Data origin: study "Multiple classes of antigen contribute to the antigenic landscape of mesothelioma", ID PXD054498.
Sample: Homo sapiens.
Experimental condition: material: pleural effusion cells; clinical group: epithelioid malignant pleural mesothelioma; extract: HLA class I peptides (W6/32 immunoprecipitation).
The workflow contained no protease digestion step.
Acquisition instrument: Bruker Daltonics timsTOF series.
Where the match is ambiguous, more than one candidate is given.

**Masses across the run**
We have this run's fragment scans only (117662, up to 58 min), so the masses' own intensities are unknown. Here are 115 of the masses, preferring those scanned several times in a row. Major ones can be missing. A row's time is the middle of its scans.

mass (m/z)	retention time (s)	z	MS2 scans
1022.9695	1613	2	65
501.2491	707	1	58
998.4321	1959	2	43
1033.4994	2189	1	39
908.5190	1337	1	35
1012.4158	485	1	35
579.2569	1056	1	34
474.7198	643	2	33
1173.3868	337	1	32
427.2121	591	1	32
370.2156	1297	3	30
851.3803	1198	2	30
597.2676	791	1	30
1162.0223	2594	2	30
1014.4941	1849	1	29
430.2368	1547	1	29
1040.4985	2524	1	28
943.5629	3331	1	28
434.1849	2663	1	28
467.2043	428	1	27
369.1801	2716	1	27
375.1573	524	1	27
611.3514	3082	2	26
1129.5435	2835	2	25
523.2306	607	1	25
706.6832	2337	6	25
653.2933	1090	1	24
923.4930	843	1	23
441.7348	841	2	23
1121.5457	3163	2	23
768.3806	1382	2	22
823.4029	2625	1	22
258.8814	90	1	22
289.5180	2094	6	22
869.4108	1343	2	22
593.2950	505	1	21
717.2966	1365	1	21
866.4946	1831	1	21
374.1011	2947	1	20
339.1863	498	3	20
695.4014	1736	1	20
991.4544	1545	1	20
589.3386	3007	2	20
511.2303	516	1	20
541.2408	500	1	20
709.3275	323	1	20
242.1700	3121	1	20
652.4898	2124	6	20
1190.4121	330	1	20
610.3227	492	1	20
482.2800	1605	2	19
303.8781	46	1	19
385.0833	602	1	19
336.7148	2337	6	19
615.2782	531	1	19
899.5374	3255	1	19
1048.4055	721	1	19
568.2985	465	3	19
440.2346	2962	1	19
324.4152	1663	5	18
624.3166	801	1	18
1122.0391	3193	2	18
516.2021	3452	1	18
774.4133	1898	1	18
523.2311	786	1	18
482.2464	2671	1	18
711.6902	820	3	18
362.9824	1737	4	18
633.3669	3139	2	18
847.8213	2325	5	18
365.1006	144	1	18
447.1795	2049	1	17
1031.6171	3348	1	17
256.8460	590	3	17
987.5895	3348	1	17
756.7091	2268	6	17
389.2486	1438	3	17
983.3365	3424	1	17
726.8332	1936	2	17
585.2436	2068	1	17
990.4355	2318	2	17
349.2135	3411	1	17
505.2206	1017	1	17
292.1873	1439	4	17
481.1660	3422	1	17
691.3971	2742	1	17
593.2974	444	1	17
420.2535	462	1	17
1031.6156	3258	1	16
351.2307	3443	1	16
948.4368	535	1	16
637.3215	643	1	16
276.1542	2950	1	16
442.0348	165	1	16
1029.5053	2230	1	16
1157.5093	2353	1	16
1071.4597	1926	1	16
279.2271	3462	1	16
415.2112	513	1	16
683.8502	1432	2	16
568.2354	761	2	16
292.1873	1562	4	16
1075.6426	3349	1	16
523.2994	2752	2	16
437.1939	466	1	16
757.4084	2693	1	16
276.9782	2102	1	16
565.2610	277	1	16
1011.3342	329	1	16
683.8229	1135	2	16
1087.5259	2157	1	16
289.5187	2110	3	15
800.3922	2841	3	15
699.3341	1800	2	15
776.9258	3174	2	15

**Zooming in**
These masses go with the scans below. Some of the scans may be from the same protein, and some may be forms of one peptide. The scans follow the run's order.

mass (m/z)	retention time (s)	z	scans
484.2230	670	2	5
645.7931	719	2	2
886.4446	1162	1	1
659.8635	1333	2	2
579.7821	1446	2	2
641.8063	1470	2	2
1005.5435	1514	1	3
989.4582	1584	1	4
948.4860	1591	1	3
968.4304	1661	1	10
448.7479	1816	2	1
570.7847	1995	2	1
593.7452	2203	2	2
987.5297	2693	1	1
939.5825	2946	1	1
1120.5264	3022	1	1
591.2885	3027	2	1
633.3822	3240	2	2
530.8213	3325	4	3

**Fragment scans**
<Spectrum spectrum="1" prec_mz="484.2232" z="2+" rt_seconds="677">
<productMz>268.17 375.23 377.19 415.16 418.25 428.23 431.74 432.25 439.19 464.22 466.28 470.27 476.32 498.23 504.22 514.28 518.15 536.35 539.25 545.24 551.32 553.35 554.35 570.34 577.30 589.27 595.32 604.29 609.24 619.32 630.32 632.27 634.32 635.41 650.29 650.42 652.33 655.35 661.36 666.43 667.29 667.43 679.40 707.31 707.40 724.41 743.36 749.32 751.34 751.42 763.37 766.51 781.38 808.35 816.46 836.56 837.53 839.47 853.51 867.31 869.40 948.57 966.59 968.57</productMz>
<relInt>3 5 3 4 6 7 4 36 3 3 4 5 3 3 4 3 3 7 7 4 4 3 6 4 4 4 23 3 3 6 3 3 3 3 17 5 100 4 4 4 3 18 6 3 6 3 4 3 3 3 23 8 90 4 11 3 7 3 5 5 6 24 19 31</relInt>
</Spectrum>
Putative peptide: GEEGYGRSL
How sure: 0.99
From: Anaphase-promoting complex subunit 5 (ANAPC5, Q9UJX4)
Explained peaks: y3 = 375.23, y4 = 432.25, y5 = 595.32, y6 = 652.33, y7 = 781.38, b7 = 749.32, y5-H2O = 577.30, y6-H2O = 634.32, y7-H2O = 763.37, internal-YGR = 377.19, internal-YGRS = 464.22

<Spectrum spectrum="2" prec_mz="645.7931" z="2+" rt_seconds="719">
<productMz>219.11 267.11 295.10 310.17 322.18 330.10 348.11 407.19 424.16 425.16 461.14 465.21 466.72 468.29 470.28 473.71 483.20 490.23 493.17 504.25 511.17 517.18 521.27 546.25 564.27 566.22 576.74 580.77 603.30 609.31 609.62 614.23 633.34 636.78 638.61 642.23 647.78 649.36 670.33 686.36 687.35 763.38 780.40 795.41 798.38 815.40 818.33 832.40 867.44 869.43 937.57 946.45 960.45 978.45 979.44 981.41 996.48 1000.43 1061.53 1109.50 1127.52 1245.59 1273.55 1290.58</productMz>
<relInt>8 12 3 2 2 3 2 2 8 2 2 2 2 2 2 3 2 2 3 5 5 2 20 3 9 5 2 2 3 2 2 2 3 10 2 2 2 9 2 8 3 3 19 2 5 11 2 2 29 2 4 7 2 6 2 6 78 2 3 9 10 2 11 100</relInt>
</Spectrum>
Putative peptide: YMESMKPNKY
How sure: 0.99
From: Krueppel-like factor 3 (KLF3, P57682)
Explained peaks: y2 = 310.17, y4 = 521.27, y5 = 649.36, y6 = 780.40, y7 = 867.44, y8 = 996.48, y9 = 1127.52, y9²⁺ = 564.27, b2 = 295.10, b3 = 424.16, b4 = 511.17, b5 = 642.23, b8 = 981.41, b9 = 1109.50, y3-NH3 = 407.19, y4-NH3 = 504.25, y6-NH3 = 763.38, y8-H2O = 978.45, y8-NH3 = 979.44, y8-NH3²⁺ = 490.23, b4-H2O = 493.17, b9-H2O²⁺ = 546.25, a2 = 267.11, a5 = 614.23, prec-H2O²⁺ = 636.78, prec = 1290.58, internal-KPNK = 468.29

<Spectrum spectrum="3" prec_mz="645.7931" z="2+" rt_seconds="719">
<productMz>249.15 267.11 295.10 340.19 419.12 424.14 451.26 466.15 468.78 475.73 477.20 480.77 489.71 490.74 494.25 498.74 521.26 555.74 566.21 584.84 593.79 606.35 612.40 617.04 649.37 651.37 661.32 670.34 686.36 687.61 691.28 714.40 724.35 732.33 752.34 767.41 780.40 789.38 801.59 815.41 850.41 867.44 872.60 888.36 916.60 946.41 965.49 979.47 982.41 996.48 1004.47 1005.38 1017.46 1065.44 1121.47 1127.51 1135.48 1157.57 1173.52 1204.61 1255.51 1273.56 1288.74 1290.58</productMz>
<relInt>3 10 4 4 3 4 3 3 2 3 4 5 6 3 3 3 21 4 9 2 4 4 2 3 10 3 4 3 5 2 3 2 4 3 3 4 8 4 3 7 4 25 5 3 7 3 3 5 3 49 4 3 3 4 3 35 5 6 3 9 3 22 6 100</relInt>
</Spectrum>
The same precursor as scan 2 and at about the same time. Shared peaks include scan 2's b2, y4, y5, y6, y7, y8 and y9.
Putative peptide: YMESMKPNKY
How sure: 0.99
From: Krueppel-like factor 3 (KLF3, P57682)
Explained peaks: y4 = 521.26, y5 = 649.37, y6 = 780.40, y7 = 867.44, y8 = 996.48, y8²⁺ = 498.74, y9 = 1127.51, b2 = 295.10, b3 = 424.14, y7-NH3 = 850.41, y8-NH3 = 979.47, y9-NH3²⁺ = 555.74, a2 = 267.11, prec = 1290.58, internal-KPN = 340.19

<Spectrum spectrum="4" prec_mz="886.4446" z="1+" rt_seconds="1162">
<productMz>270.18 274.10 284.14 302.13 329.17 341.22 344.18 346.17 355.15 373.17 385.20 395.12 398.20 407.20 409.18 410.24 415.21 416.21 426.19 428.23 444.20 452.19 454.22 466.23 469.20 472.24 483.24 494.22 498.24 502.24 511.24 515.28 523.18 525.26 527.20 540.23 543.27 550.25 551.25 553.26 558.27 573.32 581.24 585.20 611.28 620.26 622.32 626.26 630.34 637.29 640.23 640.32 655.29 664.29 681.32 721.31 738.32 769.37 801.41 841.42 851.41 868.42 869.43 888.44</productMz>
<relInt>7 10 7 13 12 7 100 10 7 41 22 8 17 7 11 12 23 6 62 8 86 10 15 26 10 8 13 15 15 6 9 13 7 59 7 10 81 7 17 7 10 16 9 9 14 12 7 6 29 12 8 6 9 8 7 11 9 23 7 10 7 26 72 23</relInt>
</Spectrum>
Putative peptide: VAVDSAPEV
How sure: 0.95
From: Pre-mRNA-processing factor 17 (CDC40, O60508)
Explained peaks: y3 = 344.18, y4 = 415.21, y5 = 502.24, b3 = 270.18, b4 = 385.20, b5 = 472.24, b6 = 543.27, b7 = 640.32, b8 = 769.37, b5-H2O = 454.22, b6-H2O = 525.26, b7-H2O = 622.32, a6 = 515.28, prec-H2O = 868.42, prec-NH3 = 869.43, internal-DSA = 274.10, internal-VDS = 302.13, internal-AVDS = 373.17

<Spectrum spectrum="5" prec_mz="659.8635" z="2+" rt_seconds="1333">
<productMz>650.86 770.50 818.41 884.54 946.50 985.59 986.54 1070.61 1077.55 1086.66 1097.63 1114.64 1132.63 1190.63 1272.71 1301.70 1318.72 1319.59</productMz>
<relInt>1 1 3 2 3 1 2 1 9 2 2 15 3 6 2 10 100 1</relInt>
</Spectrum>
Putative peptide: KLMKRLNTEW
How sure: 0.99
From: Prolyl 4-hydroxylase subunit alpha-1 (P4HA1, P13674)
Explained peaks: y6 = 818.41, y7 = 946.50, y8 = 1077.55, y9 = 1190.63, b6 = 770.50, b7 = 884.54, b8 = 985.59, b9 = 1114.64, prec-H2O²⁺ = 650.86, prec = 1318.72

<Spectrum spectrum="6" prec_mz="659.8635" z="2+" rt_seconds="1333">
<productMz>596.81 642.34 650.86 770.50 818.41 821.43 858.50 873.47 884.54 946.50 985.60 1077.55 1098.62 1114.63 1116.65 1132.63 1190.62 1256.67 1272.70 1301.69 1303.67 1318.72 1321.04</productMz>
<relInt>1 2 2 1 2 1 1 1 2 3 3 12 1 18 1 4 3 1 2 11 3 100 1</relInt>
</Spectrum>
The same precursor as scan 5 and at about the same time. Shared peaks include that scan's b6, b7, b9, y6, y7, y8 and y9.
Putative peptide: KLMKRLNTEW
How sure: 0.99
From: Prolyl 4-hydroxylase subunit alpha-1 (P4HA1, P13674)
Explained peaks: y6 = 818.41, y7 = 946.50, y8 = 1077.55, y9 = 1190.62, b6 = 770.50, b7 = 884.54, b9 = 1114.63, prec-H2O²⁺ = 650.86, prec = 1318.72

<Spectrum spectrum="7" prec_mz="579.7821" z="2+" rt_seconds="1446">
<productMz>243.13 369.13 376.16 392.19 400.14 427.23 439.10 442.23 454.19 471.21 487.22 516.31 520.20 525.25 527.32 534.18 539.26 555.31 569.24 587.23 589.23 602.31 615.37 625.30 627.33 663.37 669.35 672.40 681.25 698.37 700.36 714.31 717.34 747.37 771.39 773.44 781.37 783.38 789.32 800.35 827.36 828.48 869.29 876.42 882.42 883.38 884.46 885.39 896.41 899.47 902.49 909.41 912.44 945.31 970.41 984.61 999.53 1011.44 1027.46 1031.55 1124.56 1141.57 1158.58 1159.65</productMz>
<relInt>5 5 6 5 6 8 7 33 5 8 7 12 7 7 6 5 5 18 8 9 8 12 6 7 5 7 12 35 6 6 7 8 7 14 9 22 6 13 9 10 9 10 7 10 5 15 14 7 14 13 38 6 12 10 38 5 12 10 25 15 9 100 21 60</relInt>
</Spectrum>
Putative peptide: IEAQINNEDL
How sure: 0.99
From: MOB kinase activator 3A (MOB3A, Q96BX8)
Explained peaks: y3 = 376.16, y6 = 717.34, b2 = 243.13, b4 = 442.23, b5 = 555.31, b6 = 669.35, b7 = 783.38, b8 = 912.44, b9 = 1027.46, y5-NH3 = 587.23, y7-H2O = 827.36, a5 = 527.32

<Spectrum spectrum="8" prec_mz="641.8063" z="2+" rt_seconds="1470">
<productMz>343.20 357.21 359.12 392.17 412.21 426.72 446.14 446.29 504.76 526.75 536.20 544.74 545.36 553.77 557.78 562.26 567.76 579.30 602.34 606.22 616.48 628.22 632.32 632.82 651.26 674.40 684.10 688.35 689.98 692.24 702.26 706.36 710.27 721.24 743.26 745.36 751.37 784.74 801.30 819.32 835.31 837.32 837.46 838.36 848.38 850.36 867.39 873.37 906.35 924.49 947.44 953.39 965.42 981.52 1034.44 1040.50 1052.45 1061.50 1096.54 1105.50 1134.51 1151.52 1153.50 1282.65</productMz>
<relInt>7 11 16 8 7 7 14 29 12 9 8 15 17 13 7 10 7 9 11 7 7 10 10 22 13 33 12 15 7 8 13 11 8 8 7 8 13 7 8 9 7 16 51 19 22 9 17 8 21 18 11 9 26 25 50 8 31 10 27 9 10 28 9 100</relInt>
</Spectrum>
Putative peptide: GEDGSYEVKSVL
How sure: 0.99
From: DNA repair-scaffolding protein (SPIDR, Q14159)
Explained peaks: y4 = 446.29, y5 = 545.36, y6 = 674.40, y7 = 837.46, y8 = 924.49, y9 = 981.52, y10 = 1096.54, b4 = 359.12, b5 = 446.14, b8 = 837.32, b9 = 965.42, b10 = 1052.45, b11 = 1151.52, b8-H2O = 819.32, b10-H2O = 1034.44, b11-NH3 = 1134.51, b11-NH3²⁺ = 567.76, prec-H2O²⁺ = 632.82, internal-EVK = 357.21

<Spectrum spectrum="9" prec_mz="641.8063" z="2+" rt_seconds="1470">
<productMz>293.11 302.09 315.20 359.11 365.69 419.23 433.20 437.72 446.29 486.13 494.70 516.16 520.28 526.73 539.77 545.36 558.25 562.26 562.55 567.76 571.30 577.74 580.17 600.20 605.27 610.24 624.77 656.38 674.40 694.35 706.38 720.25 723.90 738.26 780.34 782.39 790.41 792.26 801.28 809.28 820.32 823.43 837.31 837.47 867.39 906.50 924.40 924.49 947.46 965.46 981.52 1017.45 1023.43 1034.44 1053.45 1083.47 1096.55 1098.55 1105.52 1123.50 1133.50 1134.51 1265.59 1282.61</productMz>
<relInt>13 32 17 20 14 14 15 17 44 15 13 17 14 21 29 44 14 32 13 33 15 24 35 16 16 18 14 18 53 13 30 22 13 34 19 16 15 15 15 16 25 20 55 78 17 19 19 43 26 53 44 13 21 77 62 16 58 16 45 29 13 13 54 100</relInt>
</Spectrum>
The same precursor as scan 8 and at about the same time. Recurring here: scan 8's b8, y4, y5, y6, y7, y8, y9 and y10.
Putative peptide: GEDGSYEVKSVL
How sure: 0.99
From: DNA repair-scaffolding protein (SPIDR, Q14159)
Explained peaks: y4 = 446.29, y5 = 545.36, y6 = 674.40, y7 = 837.47, y7²⁺ = 419.23, y8 = 924.49, y9 = 981.52, y10 = 1096.55, b3 = 302.09, b4 = 359.11, b7 = 738.26, b8 = 837.31, b10²⁺ = 526.73, y6-H2O = 656.38, y8-H2O = 906.50, y10-H2O²⁺ = 539.77, b7-H2O = 720.25, b10-H2O = 1034.44, b11-H2O = 1133.50, b11-NH3 = 1134.51, b11-NH3²⁺ = 567.76, prec = 1282.61, internal-YE = 293.11, internal-VKS = 315.20

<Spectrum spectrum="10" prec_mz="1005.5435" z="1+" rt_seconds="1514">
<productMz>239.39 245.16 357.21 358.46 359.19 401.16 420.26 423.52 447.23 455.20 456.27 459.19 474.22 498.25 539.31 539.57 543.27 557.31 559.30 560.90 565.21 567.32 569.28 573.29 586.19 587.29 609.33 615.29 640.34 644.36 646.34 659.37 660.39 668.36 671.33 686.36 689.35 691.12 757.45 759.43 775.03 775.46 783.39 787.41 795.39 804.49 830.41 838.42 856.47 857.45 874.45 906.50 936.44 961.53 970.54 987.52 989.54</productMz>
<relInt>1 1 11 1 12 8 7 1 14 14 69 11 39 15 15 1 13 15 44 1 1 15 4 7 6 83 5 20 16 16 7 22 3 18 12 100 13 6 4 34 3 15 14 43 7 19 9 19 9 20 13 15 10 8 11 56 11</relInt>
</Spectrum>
Putative peptide: TEKDLVTSL
How sure: 0.99
From: Prolyl 4-hydroxylase subunit alpha-1 (P4HA1, P13674)
Explained peaks: y7 = 775.46, b3 = 359.19, b4 = 474.22, b5 = 587.29, b6 = 686.36, b7 = 787.41, b8 = 874.45, y7-H2O = 757.45, b5-H2O = 569.28, b6-H2O = 668.36, b8-H2O = 856.47, b8-NH3 = 857.45, a5 = 559.30, a7 = 759.43, prec-H2O = 987.52

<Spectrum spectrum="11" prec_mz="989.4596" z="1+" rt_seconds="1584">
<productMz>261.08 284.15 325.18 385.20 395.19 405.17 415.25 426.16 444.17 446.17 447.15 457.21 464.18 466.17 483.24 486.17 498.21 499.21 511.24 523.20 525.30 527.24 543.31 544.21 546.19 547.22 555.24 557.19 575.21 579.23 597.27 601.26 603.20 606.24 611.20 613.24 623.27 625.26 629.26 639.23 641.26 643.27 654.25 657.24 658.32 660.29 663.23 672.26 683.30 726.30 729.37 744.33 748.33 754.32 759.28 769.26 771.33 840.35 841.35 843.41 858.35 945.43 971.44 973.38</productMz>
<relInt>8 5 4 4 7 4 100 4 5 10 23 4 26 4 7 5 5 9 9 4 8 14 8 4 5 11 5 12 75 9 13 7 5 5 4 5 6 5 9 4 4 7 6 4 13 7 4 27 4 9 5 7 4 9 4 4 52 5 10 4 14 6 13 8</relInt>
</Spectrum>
Putative peptide: MEADQPVSL
How sure: 0.99
From: Interleukin-1 receptor antagonist protein (IL1RN, P18510)
Explained peaks: y4 = 415.25, y5 = 543.31, y6 = 658.32, y7 = 729.37, b2 = 261.08, b4 = 447.15, b5 = 575.21, b6 = 672.26, b7 = 771.33, b8 = 858.35, y5-H2O = 525.30, b5-H2O = 557.19, b6-H2O = 654.25, b8-H2O = 840.35, a5 = 547.22, prec-H2O = 971.44, internal-PVS = 284.15, internal-QPV = 325.18, internal-EADQ = 444.17

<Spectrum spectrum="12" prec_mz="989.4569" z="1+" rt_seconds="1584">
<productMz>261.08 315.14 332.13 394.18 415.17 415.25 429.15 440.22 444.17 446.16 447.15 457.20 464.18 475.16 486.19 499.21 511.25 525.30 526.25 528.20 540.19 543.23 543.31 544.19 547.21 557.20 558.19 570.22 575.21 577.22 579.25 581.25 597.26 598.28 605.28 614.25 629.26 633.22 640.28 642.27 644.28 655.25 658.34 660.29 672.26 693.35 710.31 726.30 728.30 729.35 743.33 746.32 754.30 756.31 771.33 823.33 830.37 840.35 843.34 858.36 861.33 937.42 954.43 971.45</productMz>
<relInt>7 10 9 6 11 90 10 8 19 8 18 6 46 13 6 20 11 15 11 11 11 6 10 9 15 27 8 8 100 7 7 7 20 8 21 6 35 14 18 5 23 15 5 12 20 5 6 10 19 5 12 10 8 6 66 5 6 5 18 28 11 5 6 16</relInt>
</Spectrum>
Same precursor as scan 11 and at about the same time. The peaks in common include that scan's b4, b5, b6, b7, b8, y4, y5 and y6.
Putative peptide: MEADQPVSL
How sure: 0.99
From: Interleukin-1 receptor antagonist protein (IL1RN, P18510)
Explained peaks: y4 = 415.25, y5 = 543.31, y6 = 658.34, b2 = 261.08, b3 = 332.13, b4 = 447.15, b5 = 575.21, b6 = 672.26, b7 = 771.33, b8 = 858.36, y5-H2O = 525.30, b5-H2O = 557.20, b5-NH3 = 558.19, b7-NH3 = 754.30, b8-H2O = 840.35, a5 = 547.21, a7 = 743.33, a8 = 830.37, prec-H2O = 971.45, internal-DQPV = 440.22, internal-EADQ = 444.17

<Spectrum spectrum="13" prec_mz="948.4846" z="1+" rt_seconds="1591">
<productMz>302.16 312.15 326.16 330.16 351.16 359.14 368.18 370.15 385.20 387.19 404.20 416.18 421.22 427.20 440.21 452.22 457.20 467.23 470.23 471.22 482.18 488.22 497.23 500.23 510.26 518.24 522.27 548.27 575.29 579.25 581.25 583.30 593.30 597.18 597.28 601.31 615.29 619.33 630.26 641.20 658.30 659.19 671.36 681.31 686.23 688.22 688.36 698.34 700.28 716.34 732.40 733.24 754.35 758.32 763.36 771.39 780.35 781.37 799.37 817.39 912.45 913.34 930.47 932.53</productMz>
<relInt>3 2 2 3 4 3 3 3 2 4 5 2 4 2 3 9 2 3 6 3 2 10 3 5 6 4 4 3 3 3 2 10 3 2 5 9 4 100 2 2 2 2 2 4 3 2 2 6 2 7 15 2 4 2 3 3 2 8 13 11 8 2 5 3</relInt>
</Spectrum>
Putative peptide: SELPTSTTL
How sure: 0.99
From: Myotubularin-related protein 13 (SBF2, Q86WG5)
Explained peaks: y4 = 421.22, y5 = 522.27, y6 = 619.33, y7 = 732.40, b3 = 330.16, b6 = 615.29, b7 = 716.34, b8 = 817.39, y6-H2O = 601.31, b5-H2O = 510.26, b6-H2O = 597.28, b7-H2O = 698.34, b8-H2O = 799.37, a3 = 302.16, prec-H2O = 930.47, internal-PTST = 387.19

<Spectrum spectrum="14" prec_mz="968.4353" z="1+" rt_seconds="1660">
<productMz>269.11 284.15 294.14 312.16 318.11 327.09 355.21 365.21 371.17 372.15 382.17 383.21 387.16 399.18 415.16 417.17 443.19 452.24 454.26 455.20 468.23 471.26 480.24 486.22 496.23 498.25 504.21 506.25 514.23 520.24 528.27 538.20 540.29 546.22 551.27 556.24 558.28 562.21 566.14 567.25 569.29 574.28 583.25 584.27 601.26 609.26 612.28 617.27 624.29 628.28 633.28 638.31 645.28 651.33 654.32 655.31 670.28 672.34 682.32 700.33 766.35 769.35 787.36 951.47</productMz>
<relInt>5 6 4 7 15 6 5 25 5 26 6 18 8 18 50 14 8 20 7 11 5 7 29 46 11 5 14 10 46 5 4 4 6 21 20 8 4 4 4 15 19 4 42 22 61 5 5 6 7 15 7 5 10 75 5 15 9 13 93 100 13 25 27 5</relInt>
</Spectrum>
Putative peptide: AMDPVSVSY
How sure: 0.99
From: Krueppel-like factor 3 (KLF3, P57682)
Explained peaks: y4 = 455.20, y6 = 651.33, y7 = 766.35, b3 = 318.11, b4 = 415.16, b5 = 514.23, b6 = 601.26, b7 = 700.33, b8 = 787.36, b6-H2O = 583.25, b7-H2O = 682.32, b8-H2O = 769.35, a4 = 387.16, a7 = 672.34, internal-PVS = 284.15, internal-DPV = 312.16, internal-DPVS = 399.18, internal-MDPV = 443.19

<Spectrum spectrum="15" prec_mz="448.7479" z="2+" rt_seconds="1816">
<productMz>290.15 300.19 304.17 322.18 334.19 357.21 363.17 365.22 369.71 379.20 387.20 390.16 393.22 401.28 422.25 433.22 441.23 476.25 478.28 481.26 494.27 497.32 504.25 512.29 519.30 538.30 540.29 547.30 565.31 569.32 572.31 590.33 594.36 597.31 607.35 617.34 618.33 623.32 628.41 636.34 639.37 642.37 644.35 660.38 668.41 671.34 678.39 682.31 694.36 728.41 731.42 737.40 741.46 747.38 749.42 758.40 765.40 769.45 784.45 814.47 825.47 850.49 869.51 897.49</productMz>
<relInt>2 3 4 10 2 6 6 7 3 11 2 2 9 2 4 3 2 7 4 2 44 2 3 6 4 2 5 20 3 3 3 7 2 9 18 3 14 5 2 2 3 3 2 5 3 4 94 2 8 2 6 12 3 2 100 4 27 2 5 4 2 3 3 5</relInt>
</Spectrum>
Putative peptide: FAALHGPAL
How sure: 0.99
From: Tubulin--tyrosine ligase-like protein 12 (TTLL12, Q14166)
Explained peaks: y3 = 300.19, y4 = 357.21, y5 = 494.27, y6 = 607.35, y7 = 678.39, y8 = 749.42, b3 = 290.15, b5 = 540.29, b6 = 597.31, b7 = 694.36, b8 = 765.40, b8-H2O = 747.38, a5 = 512.29, a6 = 569.32, a8 = 737.40, internal-ALH = 322.18, internal-HGPA = 363.17, internal-ALHG = 379.20, internal-AALH = 393.22

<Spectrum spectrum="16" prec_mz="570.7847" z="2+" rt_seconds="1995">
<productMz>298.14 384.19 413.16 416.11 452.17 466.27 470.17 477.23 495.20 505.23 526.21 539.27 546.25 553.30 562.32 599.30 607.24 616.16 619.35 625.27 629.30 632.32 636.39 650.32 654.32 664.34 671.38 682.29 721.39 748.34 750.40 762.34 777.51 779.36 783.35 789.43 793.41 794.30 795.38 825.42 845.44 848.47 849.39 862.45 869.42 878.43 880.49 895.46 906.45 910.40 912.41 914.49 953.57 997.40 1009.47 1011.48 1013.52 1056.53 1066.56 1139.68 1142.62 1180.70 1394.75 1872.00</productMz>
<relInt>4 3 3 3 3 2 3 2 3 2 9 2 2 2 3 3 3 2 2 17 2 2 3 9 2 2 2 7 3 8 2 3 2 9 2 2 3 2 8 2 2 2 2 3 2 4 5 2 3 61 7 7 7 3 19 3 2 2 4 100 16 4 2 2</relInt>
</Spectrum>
Putative peptide: MEQHVGIDVL
How sure: 0.99
From: Phospholipid-transporting ATPase IH (ATP11A, P98196)
Explained peaks: b4 = 526.21, b5 = 625.27, b6 = 682.29, b7 = 795.38, b8 = 910.40, b9 = 1009.47, b9²⁺ = 505.23

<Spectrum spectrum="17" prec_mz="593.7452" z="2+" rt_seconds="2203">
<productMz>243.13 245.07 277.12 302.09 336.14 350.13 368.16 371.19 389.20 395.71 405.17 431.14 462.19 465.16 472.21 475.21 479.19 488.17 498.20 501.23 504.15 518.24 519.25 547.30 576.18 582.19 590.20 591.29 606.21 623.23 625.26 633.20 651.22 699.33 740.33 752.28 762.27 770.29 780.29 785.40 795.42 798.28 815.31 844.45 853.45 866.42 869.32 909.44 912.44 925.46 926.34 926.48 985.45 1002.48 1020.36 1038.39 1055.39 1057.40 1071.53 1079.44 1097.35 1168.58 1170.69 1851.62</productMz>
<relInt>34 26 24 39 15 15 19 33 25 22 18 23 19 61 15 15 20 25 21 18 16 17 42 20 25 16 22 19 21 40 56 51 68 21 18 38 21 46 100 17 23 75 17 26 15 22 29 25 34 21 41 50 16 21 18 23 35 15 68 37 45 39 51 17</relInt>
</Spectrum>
Putative peptide: GEDEGYFQEL
How sure: 0.99
From: Nucleotide exchange factor SIL1 (SIL1, Q9H173)
Explained peaks: y3 = 389.20, y5 = 699.33, b3 = 302.09, b4 = 431.14, b6 = 651.22, b7 = 798.28, b8 = 926.34, b9 = 1055.39, y2-H2O = 243.13, y3-H2O = 371.19, y4-NH3 = 519.25, b6-H2O = 633.20, a6 = 623.23, a7 = 770.29, internal-EGY = 350.13, internal-GYF = 368.16, internal-FQE = 405.17, internal-DEGY = 465.16

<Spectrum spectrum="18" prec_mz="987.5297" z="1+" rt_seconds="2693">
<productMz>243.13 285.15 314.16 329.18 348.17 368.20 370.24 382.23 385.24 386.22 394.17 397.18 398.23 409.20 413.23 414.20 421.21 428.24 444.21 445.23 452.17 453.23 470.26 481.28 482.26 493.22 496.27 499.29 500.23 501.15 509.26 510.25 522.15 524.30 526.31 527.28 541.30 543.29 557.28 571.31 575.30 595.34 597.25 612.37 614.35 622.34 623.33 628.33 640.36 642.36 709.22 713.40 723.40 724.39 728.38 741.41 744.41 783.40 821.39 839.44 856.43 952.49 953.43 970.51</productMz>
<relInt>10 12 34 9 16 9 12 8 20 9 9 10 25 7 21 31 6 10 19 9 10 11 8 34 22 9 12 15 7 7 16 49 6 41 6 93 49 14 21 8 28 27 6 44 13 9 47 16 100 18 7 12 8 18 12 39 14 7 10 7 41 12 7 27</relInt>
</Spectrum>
Putative peptide: LEAVNITDL
How sure: 0.99
From: Interleukin-1 receptor antagonist protein (IL1RN, P18510)
Explained peaks: y3 = 348.17, y5 = 575.30, b2 = 243.13, b3 = 314.16, b4 = 413.23, b5 = 527.28, b6 = 640.36, b7 = 741.41, b8 = 856.43, y5-H2O = 557.28, y7-NH3 = 728.38, b5-H2O = 509.26, b5-NH3 = 510.25, b6-H2O = 622.34, b6-NH3 = 623.33, b7-H2O = 723.40, b7-NH3 = 724.39, a4 = 385.24, a6 = 612.37, a7 = 713.40, prec-NH3 = 970.51, internal-AVN = 285.15, internal-NIT = 329.18, internal-AVNI = 398.23, internal-EAVN = 414.20, internal-NITD = 444.21

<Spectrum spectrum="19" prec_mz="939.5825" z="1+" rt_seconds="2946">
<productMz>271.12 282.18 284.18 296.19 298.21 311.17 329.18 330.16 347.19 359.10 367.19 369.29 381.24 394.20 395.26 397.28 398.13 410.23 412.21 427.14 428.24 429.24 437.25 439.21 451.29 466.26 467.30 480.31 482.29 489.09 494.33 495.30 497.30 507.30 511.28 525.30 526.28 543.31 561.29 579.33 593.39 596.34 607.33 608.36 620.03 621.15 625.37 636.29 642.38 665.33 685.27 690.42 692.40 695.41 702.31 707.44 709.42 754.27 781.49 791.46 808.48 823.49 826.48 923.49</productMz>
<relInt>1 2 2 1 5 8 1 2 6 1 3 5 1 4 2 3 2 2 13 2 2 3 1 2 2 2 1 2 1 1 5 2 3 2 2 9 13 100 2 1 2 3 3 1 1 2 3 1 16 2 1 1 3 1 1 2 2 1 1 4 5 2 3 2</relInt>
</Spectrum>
Putative peptide: LAIVPVNTL
How sure: 0.99
From: Helicase ARIP4 (RAD54L2, Q9Y4B4)
Explained peaks: y3 = 347.19, y5 = 543.31, y6 = 642.38, y8 = 826.48, b3 = 298.21, b4 = 397.28, b5 = 494.33, b6 = 593.39, b7 = 707.44, b8 = 808.48, y3-H2O = 329.18, y4-H2O = 428.24, y5-H2O = 525.30, y5-NH3 = 526.28, b7-NH3 = 690.42, b8-NH3 = 791.46, a4 = 369.29, internal-VPV = 296.19, internal-PVN = 311.17, internal-AIVP = 381.24, internal-VPVN = 410.23, internal-PVNT = 412.21

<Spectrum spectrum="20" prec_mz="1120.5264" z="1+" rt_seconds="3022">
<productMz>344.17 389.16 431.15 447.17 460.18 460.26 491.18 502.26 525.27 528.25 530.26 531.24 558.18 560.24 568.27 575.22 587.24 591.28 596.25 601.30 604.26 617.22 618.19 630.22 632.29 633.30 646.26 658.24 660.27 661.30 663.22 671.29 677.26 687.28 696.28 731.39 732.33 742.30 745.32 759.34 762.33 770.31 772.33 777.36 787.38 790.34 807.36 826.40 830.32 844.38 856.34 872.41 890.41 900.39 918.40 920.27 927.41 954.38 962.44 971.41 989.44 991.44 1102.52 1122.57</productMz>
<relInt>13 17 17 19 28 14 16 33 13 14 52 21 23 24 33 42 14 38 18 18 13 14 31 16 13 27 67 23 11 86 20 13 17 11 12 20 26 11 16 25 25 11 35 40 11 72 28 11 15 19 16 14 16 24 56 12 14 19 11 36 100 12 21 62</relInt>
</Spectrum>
Putative peptide: TELWMEQAL
How sure: 0.99
From: Prolyl 4-hydroxylase subunit alpha-1 (P4HA1, P13674)
Explained peaks: y4 = 460.26, y5 = 591.28, y6 = 777.36, y7 = 890.41, b3 = 344.17, b4 = 530.26, b5 = 661.30, b6 = 790.34, b7 = 918.40, b8 = 989.44, y6-H2O = 759.34, y7-H2O = 872.41, b6-H2O = 772.33, b7-H2O = 900.39, b8-H2O = 971.41, a4 = 502.26, a5 = 633.30, prec-H2O = 1102.52, internal-WME = 447.17, internal-MEQA = 460.18, internal-WMEQ = 575.22

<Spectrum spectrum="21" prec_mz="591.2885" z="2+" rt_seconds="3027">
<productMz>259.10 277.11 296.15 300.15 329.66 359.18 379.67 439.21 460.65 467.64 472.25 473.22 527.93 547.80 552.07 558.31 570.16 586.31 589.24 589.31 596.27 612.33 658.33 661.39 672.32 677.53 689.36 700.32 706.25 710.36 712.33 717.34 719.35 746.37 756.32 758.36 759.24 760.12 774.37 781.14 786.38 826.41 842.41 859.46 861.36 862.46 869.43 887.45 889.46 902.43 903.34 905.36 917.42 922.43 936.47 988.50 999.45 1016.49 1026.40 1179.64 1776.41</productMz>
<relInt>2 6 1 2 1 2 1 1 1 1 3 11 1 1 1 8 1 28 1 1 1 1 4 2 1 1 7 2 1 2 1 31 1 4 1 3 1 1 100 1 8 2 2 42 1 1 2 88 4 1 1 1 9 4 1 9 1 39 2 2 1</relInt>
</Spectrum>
Putative peptide: RMANLMGIEF
How sure: 0.99
From: Tubulin--tyrosine ligase-like protein 12 (TTLL12, Q14166)
Explained peaks: y5 = 596.27, b3 = 359.18, b4 = 473.22, b5 = 586.31, b6 = 717.34, b7 = 774.37, b8 = 887.45, b9 = 1016.49, y2-H2O = 277.11, b6-NH3 = 700.32, b8-H2O = 869.43, b9-NH3 = 999.45, a5 = 558.31, a6 = 689.36, a7 = 746.37, a8 = 859.46, a9 = 988.50, internal-GIE = 300.15

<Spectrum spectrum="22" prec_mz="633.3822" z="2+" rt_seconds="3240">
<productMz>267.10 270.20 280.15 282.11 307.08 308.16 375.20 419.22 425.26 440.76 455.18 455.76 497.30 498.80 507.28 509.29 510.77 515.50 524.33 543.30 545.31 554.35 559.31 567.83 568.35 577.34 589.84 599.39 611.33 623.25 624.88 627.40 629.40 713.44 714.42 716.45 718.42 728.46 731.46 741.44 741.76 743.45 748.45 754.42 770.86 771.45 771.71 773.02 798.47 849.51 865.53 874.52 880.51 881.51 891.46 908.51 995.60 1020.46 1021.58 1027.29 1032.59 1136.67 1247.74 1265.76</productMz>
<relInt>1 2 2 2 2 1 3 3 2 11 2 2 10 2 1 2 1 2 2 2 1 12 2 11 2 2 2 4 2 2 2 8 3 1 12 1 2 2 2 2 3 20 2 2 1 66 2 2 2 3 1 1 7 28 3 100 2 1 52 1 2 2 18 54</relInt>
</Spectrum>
Putative peptide: RLFPLSGHLLL
How sure: 0.99
From: Pre-mRNA-processing factor 17 (CDC40, O60508)
Explained peaks: y8 = 849.51, y8²⁺ = 425.26, y9²⁺ = 498.80, b2 = 270.20, b5 = 627.40, b6 = 714.42, b7 = 771.45, b8 = 908.51, b9 = 1021.58, b10²⁺ = 567.83, b7-NH3 = 754.42, b8-NH3 = 891.46, b10-NH3²⁺ = 559.31, a5 = 599.39, a7 = 743.45, a8 = 880.51, prec-NH3²⁺ = 624.88, prec = 1265.76, internal-SGH = 282.11

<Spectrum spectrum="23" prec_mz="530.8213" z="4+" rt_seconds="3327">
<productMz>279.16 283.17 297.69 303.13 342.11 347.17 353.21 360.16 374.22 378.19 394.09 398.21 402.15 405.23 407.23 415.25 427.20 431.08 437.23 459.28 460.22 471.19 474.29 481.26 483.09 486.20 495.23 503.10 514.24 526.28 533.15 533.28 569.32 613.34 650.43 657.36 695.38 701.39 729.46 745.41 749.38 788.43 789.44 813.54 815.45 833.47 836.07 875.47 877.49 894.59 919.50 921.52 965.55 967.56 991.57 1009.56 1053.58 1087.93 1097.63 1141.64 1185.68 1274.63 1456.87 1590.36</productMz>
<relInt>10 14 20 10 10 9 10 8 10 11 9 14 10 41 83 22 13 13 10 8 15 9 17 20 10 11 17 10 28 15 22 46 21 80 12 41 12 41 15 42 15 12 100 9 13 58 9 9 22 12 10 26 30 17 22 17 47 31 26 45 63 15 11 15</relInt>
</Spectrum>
Putative peptide: no confident match

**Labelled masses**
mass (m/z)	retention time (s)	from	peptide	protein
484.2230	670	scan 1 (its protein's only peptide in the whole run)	GEEGYGRSL	ANAPC5 (rests on one peptide)
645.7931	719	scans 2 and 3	YMESMKPNKY	KLF3
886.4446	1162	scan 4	VAVDSAPEV	CDC40
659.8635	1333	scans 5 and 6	KLMKRLNTEW	P4HA1
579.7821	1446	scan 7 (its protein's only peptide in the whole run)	IEAQINNEDL	MOB3A (rests on one peptide)
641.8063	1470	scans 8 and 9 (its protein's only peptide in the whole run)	GEDGSYEVKSVL	SPIDR (rests on one peptide)
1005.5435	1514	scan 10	TEKDLVTSL	P4HA1
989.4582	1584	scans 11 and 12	MEADQPVSL	IL1RN
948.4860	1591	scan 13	SELPTSTTL	SBF2
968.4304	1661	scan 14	AMDPVSVSY	KLF3
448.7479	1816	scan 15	FAALHGPAL	TTLL12
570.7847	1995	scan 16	MEQHVGIDVL	ATP11A
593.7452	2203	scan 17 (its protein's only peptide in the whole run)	GEDEGYFQEL	SIL1 (rests on one peptide)
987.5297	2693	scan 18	LEAVNITDL	IL1RN
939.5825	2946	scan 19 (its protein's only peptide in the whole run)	LAIVPVNTL	RAD54L2 (rests on one peptide)
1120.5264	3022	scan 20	TELWMEQAL	P4HA1
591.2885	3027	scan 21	RMANLMGIEF	TTLL12
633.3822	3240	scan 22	RLFPLSGHLLL	CDC40
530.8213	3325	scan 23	unassigned	-

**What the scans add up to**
- Scans 2, 3 and 14: 2 peptides of Krueppel-like factor 3 (KLF3, P57682). These scans cover residues 13-21 and 25-34 of its 345 residues.
- Scans 4 and 22: 2 peptides of Pre-mRNA-processing factor 17 (CDC40, O60508). These scans cover residues 52-60 and 295-305 of its 579 residues.
- Scans 5, 6, 10 and 20: 3 peptides of Prolyl 4-hydroxylase subunit alpha-1 (P4HA1, P13674). These scans cover residues 34-42, 86-95 and 183-191 of its 534 residues.
- Scans 11, 12 and 18: 2 peptides of Interleukin-1 receptor antagonist protein (IL1RN, P18510). These scans cover residues 105-113 and 150-158 of its 177 residues.
- Scans 15 and 21: 2 peptides of Tubulin--tyrosine ligase-like protein 12 (TTLL12, Q14166). These scans cover residues 31-39 and 144-153 of its 644 residues.